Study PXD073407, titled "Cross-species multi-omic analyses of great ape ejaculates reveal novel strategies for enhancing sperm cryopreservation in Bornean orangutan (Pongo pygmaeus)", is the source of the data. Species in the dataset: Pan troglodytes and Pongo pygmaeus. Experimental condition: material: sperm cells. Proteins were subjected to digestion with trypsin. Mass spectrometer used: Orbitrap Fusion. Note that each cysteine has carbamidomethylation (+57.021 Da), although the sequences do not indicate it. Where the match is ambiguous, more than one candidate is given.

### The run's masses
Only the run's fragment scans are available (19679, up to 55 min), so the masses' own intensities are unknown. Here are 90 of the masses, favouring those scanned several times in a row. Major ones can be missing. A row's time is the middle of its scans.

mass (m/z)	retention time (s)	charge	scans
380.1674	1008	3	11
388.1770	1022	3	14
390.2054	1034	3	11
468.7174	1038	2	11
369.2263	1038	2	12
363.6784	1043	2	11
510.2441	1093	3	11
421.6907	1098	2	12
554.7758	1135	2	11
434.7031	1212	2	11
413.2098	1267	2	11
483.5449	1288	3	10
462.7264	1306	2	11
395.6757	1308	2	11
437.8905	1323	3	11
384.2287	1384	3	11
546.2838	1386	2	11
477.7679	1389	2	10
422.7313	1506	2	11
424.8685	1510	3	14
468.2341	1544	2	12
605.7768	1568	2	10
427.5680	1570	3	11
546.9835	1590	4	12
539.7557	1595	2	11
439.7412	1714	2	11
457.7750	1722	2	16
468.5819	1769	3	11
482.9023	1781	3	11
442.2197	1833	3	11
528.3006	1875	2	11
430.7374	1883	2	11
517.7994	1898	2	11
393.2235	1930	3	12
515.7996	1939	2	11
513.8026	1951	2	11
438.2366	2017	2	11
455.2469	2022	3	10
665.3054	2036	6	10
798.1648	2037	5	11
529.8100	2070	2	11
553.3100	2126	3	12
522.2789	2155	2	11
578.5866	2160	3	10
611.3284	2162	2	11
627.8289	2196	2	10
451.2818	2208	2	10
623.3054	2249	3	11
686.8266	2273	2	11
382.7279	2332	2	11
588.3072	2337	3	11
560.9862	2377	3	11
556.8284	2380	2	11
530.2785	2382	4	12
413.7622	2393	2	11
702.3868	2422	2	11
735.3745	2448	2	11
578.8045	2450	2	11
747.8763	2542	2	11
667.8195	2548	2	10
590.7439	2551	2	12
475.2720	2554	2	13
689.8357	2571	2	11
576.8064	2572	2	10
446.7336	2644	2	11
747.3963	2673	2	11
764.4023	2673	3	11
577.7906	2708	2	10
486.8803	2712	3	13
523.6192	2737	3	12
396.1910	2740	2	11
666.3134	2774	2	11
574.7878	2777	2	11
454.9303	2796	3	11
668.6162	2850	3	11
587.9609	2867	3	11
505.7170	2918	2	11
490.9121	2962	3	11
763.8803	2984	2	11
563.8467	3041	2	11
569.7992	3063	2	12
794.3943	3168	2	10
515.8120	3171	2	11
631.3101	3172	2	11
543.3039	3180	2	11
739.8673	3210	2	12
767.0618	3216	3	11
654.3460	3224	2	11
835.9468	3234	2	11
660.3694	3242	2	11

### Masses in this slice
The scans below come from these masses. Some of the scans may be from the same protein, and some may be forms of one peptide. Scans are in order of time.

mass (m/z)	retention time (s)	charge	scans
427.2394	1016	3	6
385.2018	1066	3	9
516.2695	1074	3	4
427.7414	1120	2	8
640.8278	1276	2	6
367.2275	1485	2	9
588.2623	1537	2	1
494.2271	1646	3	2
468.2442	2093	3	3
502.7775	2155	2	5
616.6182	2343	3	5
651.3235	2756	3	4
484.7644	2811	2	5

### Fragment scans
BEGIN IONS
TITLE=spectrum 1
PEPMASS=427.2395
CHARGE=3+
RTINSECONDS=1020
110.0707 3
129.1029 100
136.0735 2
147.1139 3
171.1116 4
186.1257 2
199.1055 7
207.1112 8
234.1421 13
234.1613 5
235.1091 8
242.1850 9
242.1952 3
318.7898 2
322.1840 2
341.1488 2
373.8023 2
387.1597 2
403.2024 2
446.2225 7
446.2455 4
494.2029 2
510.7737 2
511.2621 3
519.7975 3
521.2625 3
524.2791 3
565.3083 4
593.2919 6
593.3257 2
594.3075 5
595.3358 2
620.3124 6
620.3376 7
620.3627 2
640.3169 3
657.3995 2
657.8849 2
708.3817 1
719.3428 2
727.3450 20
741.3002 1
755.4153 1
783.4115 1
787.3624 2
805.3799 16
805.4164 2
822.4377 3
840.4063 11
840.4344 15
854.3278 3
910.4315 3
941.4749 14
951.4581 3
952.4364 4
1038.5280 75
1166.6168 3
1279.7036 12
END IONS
Candidate sequences:
1. IKPTISGHPDSK (0.99)
Fragment assignments: 129.1029 y1-H2O+ | 1038.5280 y10+ | 727.3450 y7+ | 840.4344 y8+ | 941.4749 y9+ | 234.1421 y2+ | 1279.7036 p+ | 242.1850 b2+ | 446.2225 y4+ | 147.1139 y1+ | 640.3169 y6+ | 110.0707 imm. H | 511.2621 y10-NH3++ | 1166.6168 y11+

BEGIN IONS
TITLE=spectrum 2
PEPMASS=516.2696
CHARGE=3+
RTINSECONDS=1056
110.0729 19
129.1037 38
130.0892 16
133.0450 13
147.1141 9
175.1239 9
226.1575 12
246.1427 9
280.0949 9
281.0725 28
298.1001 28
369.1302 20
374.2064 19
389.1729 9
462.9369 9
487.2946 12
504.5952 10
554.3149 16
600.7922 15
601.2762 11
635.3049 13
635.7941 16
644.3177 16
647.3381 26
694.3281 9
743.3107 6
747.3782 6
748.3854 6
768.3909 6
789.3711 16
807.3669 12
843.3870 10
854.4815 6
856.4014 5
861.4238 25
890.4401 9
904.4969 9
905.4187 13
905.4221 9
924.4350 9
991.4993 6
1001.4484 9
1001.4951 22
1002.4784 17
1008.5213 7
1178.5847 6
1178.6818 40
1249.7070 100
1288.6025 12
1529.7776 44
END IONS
Candidate sequences:
1. CHAAPRPNPAQSLK (0.90)
Fragment assignments: 1249.7070 y12+ | 1178.6818 y11+ | 129.1037 y1-H2O+ | 298.1001 b2+ | 1001.4951 b9+ | 369.1302 b3+ | 110.0729 imm. H | 554.3149 y10++ | 130.0892 y1-NH3+ | 635.7941 b12-NH3++ | 644.3177 b12++ | 600.7922 b11++ | 133.0450 a1+ | 635.3049 b12-H2O++ | 147.1141 y1+ | 854.4815 y8+

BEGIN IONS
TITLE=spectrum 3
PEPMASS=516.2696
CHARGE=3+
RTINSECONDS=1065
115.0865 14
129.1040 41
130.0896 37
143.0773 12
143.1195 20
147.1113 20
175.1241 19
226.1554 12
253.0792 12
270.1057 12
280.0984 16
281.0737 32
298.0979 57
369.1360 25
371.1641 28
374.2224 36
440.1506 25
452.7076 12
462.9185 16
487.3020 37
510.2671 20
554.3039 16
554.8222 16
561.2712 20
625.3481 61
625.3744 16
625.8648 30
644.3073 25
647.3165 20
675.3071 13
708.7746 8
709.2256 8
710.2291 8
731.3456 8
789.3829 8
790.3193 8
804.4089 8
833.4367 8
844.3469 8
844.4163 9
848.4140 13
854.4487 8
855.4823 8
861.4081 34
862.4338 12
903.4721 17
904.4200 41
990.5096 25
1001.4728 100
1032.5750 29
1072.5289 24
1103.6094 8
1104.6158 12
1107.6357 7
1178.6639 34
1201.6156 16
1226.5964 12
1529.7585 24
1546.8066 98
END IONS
Same precursor as scan 2 and at about the same time. The peaks in common include scan 2's b2+, b3+, b9+, b12++, y1+ and y11+.
Candidate sequences:
1. CHAAPRPNPAQSLK (0.99)
Fragment assignments: 1001.4728 b9+ | 625.3481 y12++ | 298.0979 b2+ | 904.4200 b8+ | 129.1040 y1-H2O+ | 1178.6639 y11+ | 644.3073 b12++ | 369.1360 b3+ | 1072.5289 b10+ | 147.1113 y1+ | 510.2671 p-H2O+++ | 625.3744 y6-H2O+ | 675.3071 b6-H2O+ | 270.1057 a2+ | 452.7076 b8++ | 1107.6357 y10+

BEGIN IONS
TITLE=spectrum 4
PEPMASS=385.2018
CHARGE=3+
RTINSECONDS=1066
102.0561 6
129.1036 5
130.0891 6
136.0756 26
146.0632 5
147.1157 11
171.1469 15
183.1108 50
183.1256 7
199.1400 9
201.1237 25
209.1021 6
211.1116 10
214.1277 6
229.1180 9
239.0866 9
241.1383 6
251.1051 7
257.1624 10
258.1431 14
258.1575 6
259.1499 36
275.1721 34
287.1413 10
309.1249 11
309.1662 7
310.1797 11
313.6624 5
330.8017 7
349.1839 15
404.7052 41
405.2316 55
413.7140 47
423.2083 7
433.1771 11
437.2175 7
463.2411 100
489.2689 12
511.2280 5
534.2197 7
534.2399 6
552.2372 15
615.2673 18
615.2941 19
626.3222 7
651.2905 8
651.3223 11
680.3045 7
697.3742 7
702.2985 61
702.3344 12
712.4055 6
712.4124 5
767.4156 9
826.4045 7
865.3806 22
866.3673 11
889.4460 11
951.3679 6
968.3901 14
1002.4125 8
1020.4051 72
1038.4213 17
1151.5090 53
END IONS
Candidate sequences:
1. EVVEAHVDQK (0.99)
Fragment assignments: 463.2411 y8++ | 413.7140 y7++ | 404.7052 y7-H2O++ | 275.1721 y2+ | 201.1237 a2+ | 349.1839 y6++ | 258.1431 y2-NH3+ | 489.2689 y4+ | 310.1797 b3-H2O+ | 147.1157 y1+ | 257.1624 y2-H2O+ | 211.1116 b2-H2O+ | 229.1180 b2+ | 697.3742 y6+ | 826.4045 y7+ | 437.2175 int(VEAH) | 626.3222 y5+ | 102.0561 a1+ | 313.6624 y5++ | 129.1036 y1-H2O+

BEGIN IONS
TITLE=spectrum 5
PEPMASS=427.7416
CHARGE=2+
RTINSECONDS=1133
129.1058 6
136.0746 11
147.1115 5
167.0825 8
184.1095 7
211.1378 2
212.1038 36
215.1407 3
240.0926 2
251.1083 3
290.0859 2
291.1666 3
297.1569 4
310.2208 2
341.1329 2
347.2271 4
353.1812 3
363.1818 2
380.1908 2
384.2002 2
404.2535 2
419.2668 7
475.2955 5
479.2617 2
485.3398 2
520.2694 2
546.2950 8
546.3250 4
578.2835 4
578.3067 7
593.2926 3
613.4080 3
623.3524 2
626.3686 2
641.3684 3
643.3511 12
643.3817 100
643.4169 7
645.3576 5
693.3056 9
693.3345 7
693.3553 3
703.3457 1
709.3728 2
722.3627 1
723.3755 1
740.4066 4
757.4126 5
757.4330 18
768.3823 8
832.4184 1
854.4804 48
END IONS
Candidate sequences:
1. PNPAQSLK (0.99)
Fragment assignments: 643.3817 y6+ | 212.1038 b2+ | 184.1095 a2+ | 147.1115 y1+ | 757.4126 y7+ | 475.2955 y4+ | 347.2271 y3+ | 297.1569 int(PAQ) | 740.4066 y7-NH3+ | 546.3250 y5+ | 380.1908 b4+

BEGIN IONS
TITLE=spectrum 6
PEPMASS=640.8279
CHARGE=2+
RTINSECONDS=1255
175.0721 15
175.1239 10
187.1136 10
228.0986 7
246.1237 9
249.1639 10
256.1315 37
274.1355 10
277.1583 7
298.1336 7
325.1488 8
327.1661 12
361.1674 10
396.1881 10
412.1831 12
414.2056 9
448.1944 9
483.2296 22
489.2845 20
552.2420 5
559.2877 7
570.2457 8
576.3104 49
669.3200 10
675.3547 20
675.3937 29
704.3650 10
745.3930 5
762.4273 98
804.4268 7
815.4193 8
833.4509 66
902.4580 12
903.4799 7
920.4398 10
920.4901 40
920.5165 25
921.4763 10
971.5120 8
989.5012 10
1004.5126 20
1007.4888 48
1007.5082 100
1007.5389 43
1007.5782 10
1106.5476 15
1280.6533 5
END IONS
Candidate sequences:
1. SSVSSASVSSQVR (0.99)
Fragment assignments: 1007.5082 y10+ | 833.4509 y8+ | 576.3104 y5+ | 920.4901 y9+ | 256.1315 b3-H2O+ | 489.2845 y4+ | 1106.5476 b12+ | 175.0721 b2+ | 902.4580 y9-H2O+ | 989.5012 y10-H2O+ | 361.1674 b4+ | 274.1355 b3+ | 559.2877 y5-NH3+ | 1280.6533 p+ | 745.3930 y7-NH3+

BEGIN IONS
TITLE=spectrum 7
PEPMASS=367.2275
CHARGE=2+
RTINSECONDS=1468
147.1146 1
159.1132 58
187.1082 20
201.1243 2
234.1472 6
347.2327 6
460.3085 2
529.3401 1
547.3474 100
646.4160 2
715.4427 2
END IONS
Candidate sequences:
1. SVSLLSK (0.98)
Fragment assignments: 547.3474 y5+ | 159.1132 a2+ | 187.1082 b2+ | 347.2327 y3+ | 234.1472 y2+ | 646.4160 y6+ | 460.3085 y4+ | 201.1243 int(SL) | 147.1146 y1+ | 529.3401 y5-H2O+

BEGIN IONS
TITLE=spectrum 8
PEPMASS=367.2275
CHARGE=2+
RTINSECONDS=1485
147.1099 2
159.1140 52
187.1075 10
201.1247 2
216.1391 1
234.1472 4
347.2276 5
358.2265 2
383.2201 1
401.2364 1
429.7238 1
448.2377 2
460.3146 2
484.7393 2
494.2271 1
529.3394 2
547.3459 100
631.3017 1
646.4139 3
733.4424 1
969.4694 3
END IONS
The same precursor as scan 7 and at about the same time. Recurring here: that scan's b2+, y1+, y2+, y3+, y4+, y5+ and y6+.
Candidate sequences:
1. SVSLLSK (0.98)
Fragment assignments: 547.3459 y5+ | 159.1140 a2+ | 187.1075 b2+ | 347.2276 y3+ | 234.1472 y2+ | 646.4139 y6+ | 460.3146 y4+ | 358.2265 p-H2O++ | 529.3394 y5-H2O+ | 201.1247 int(SL) | 147.1099 y1+ | 401.2364 int(SLLS) | 733.4424 p+

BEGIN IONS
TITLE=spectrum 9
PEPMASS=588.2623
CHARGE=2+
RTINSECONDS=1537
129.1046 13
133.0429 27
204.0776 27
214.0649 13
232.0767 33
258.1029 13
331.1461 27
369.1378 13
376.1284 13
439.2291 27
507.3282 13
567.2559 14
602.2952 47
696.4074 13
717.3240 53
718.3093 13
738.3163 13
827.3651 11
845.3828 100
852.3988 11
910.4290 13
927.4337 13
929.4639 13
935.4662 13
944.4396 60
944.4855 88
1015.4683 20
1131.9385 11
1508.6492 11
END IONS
Candidate sequences:
1. CAVQDYTYR (0.99)
Fragment assignments: 845.3828 y6+ | 944.4396 y7+ | 717.3240 y5+ | 602.2952 y4+ | 232.0767 b2+ | 133.0429 a1+ | 204.0776 a2+ | 331.1461 b3+ | 439.2291 y3+ | 1015.4683 y8+ | 214.0649 b2-H2O+ | 927.4337 y7-NH3+ | 827.3651 y6-H2O+

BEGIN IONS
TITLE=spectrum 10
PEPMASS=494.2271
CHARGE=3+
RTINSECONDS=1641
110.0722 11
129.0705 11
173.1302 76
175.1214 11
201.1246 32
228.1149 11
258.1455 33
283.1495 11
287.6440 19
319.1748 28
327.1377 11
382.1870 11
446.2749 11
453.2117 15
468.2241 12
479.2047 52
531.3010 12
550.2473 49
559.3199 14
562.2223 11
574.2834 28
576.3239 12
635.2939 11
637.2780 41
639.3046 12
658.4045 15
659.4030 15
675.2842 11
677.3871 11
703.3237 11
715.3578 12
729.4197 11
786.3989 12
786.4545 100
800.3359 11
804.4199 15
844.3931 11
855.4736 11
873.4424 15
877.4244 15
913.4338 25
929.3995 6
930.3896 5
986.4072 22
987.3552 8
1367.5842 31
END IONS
Candidate sequences:
1. LPFHGYESACSGR (0.99)
Fragment assignments: 479.2047 y4+ | 550.2473 y5+ | 637.2780 y6+ | 1367.5842 y12+ | 319.1748 y3+ | 913.4338 b8-H2O+ | 986.4072 y9+ | 715.3578 b6+ | 675.2842 y12-H2O++ | 844.3931 b7+ | 110.0722 imm. H | 175.1214 y1+ | 382.1870 int(PFH) | 929.3995 y8+

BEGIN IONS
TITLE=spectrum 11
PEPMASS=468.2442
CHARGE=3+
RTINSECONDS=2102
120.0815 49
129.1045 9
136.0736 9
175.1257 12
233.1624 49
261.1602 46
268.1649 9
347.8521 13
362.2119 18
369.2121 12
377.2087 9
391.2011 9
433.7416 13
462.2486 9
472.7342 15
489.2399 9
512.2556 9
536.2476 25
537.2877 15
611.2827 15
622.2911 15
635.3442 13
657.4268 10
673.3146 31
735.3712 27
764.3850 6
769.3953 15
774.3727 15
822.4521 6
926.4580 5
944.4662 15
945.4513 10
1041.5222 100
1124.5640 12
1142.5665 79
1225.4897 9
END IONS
Candidate sequences:
1. FLTPGLTHTMER (0.90)
Fragment assignments: 1041.5222 y9+ | 1142.5665 y10+ | 120.0815 imm. F | 233.1624 a2+ | 261.1602 b2+ | 673.3146 y5+ | 536.2476 y4+ | 362.2119 b3+ | 944.4662 y8+ | 472.7342 y8++ | 1124.5640 y10-H2O+ | 369.2121 int(LTPG) | 268.1649 int(PGL) | 462.2486 p-H2O+++ | 512.2556 y9-H2O++ | 926.4580 y8-H2O+

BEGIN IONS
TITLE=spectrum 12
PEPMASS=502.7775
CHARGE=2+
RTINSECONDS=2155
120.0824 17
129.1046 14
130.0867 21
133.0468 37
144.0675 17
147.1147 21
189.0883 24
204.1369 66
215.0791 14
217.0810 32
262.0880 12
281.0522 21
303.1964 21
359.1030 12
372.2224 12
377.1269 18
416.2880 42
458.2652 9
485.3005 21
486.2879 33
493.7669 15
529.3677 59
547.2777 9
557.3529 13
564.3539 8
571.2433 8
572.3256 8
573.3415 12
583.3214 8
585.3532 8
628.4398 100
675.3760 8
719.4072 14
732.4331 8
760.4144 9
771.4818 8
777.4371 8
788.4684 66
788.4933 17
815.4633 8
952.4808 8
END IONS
Candidate sequences:
1. DTCVLLVGK (0.99)
Fragment assignments: 628.4398 y6+ | 788.4684 y7+ | 204.1369 y2+ | 529.3677 y5+ | 416.2880 y4+ | 217.0810 b2+ | 189.0883 a2+ | 130.0867 y1-NH3+ | 147.1147 y1+ | 493.7669 p-H2O++ | 262.0880 int(TC) | 359.1030 b3-H2O+ | 571.2433 b5-H2O+

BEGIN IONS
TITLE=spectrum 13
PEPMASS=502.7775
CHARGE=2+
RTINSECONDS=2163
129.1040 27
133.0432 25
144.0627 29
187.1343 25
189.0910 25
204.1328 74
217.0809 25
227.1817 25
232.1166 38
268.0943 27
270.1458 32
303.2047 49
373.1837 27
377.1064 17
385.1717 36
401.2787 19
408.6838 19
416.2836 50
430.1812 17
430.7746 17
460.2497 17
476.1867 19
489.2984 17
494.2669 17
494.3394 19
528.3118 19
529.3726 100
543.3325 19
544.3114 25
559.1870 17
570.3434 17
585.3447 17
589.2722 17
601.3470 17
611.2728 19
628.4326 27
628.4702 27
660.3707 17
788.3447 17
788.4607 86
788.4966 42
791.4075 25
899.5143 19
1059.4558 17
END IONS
Same precursor as scan 12 and at about the same time. Recurring here: that scan's b2+, y2+, y4+, y5+, y6+ and y7+.
Candidate sequences:
1. DTCVLLVGK (0.99)
Fragment assignments: 529.3726 y5+ | 788.4607 y7+ | 204.1328 y2+ | 416.2836 y4+ | 303.2047 y3+ | 628.4326 y6+ | 133.0432 imm. C(cam) | 217.0809 b2+ | 476.1867 b4+ | 377.1064 b3+ | 494.2669 p-NH3++ | 589.2722 b5+

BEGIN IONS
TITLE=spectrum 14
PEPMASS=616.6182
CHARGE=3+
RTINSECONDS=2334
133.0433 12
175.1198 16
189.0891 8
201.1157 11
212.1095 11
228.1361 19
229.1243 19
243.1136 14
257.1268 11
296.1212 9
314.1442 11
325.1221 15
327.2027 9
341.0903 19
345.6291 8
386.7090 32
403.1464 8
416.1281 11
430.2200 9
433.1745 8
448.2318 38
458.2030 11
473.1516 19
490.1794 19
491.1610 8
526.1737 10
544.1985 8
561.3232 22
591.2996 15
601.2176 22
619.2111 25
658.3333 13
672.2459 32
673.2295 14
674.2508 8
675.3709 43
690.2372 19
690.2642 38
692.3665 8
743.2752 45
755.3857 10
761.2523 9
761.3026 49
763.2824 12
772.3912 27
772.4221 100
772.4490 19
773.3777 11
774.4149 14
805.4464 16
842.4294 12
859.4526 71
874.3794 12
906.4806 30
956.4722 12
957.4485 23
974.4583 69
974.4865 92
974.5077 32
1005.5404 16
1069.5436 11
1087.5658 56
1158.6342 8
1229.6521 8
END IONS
Candidate sequences:
1. ESCGGQAAIDSPNLCLR (0.99)
Fragment assignments: 772.4221 y6+ | 859.4526 y7+ | 974.4583 y8+ | 1087.5658 y9+ | 761.3026 b8+ | 743.2752 b8-H2O+ | 675.3709 y5+ | 690.2642 b7+ | 448.2318 y3+ | 386.7090 y6++ | 672.2459 b7-H2O+ | 619.2111 b6+ | 957.4485 y8-NH3+ | 561.3232 y4+ | 601.2176 b6-H2O+ | 228.1361 int(NL) | 473.1516 b5-H2O+ | 175.1198 y1+ | 673.2295 b7-NH3+ | 658.3333 y5-NH3+ | 956.4722 y8-H2O+ | 133.0433 imm. C(cam) | 842.4294 y7-NH3+ | 874.3794 b9+ | 257.1268 int(GQA) | 416.1281 b4-H2O+ | 1069.5436 y9-H2O+ | 755.3857 y6-NH3+ | 430.2200 y7++ | 1229.6521 y11+ | 189.0891 a2+ | 491.1610 b5+

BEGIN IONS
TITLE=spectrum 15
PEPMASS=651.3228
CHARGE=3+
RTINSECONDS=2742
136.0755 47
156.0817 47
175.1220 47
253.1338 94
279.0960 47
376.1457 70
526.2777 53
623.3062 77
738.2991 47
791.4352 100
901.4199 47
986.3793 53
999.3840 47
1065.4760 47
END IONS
Candidate sequences:
1. KHSLPDLPYDYGALEPH (0.70)
Fragment assignments: 791.4352 b7+ | 253.1338 y2+ | 623.3062 y6+ | 376.1457 int(PYD) | 526.2777 b9++ | 901.4199 y8+ | 136.0755 imm. Y | 279.0960 int(YD)

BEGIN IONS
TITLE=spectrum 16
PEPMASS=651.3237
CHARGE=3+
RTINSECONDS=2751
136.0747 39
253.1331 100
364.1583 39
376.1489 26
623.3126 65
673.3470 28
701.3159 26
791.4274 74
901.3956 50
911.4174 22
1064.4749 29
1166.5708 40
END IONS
Candidate sequences:
1. KHSLPDLPYDYGALEPH (0.90)
Fragment assignments: 253.1331 y2+ | 791.4274 b7+ | 623.3126 y6+ | 901.3956 y8+ | 1166.5708 b10+ | 136.0747 imm. Y | 364.1583 y3-H2O+ | 1064.4749 y9+ | 376.1489 int(PYD)

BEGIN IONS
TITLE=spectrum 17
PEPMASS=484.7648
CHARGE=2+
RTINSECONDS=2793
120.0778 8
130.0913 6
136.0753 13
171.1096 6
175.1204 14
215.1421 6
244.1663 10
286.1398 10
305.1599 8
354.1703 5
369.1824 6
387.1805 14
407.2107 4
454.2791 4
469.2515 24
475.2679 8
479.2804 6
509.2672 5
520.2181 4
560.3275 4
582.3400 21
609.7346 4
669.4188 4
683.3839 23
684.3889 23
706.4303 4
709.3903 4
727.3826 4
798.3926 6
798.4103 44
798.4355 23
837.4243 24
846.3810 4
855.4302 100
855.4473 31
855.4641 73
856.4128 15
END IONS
Candidate sequences:
1. IGARPSDPR (0.85)
Fragment assignments: 798.4103 y7+ | 855.4473 y8+ | 837.4243 y8-H2O+ | 582.3400 b6+ | 175.1204 y1+ | 286.1398 y5++ | 369.1824 y3-H2O+ | 171.1096 b2+ | 727.3826 y6+

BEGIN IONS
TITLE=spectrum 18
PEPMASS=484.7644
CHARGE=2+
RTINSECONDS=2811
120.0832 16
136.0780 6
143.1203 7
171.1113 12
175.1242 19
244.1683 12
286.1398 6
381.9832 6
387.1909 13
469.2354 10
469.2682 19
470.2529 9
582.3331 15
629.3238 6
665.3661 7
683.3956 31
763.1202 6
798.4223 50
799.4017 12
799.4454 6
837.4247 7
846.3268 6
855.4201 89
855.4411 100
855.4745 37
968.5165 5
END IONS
Candidate sequences:
1. IGARPSDPR (0.40)
Fragment assignments: 855.4411 y8+ | 798.4223 y7+ | 582.3331 b6+ | 171.1113 b2+ | 143.1203 a2+ | 837.4247 y8-H2O+ | 286.1398 y5++ | 968.5165 p+

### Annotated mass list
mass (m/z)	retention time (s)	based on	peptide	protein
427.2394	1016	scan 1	IKPTISGHPDSK	SPACDR
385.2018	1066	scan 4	EVVEAHVDQK	T0078563 isoform 1 (A0A2J8M8I0)
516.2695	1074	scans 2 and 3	CHAAPRPNPAQSLK	SPACDR
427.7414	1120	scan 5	PNPAQSLK	SPACDR
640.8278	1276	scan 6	SSVSSASVSSQVR	SPACDR
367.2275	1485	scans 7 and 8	SVSLLSK	TMEM190
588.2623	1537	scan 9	CAVQDYTYR	SPMIP6
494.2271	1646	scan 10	LPFHGYESACSGR	SPMIP6
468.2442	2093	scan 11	FLTPGLTHTMER	SPMIP6
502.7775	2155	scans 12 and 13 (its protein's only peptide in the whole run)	DTCVLLVGK	PINLYP (rests on one peptide)
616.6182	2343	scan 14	ESCGGQAAIDSPNLCLR	TMEM190
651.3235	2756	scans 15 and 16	KHSLPDLPYDYGALEPH	SOD2
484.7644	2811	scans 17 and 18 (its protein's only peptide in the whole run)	IGARPSDPR	KCNC4 (rests on one peptide)

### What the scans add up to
- Scans 1, 2, 3, 5 and 6: 4 peptides of Sperm acrosome developmental regulator (SPACDR, H2QV28, Pan troglodytes). These scans cover residues 29-40, 130-142 and 186-199 of its 206 residues.
- Scans 7, 8 and 14: 2 peptides of TMEM190 isoform 1 (TMEM190, A0A6D2WIY9, Pan troglodytes). These scans cover residues 41-57 and 125-131 of its 177 residues.
- Scans 9, 10 and 11: 3 peptides of Sperm microtubule inner protein 6 (SPMIP6, A0A2I3RIL6, Pan troglodytes). These scans cover residues 42-53, 66-74 and 192-204 of its 262 residues.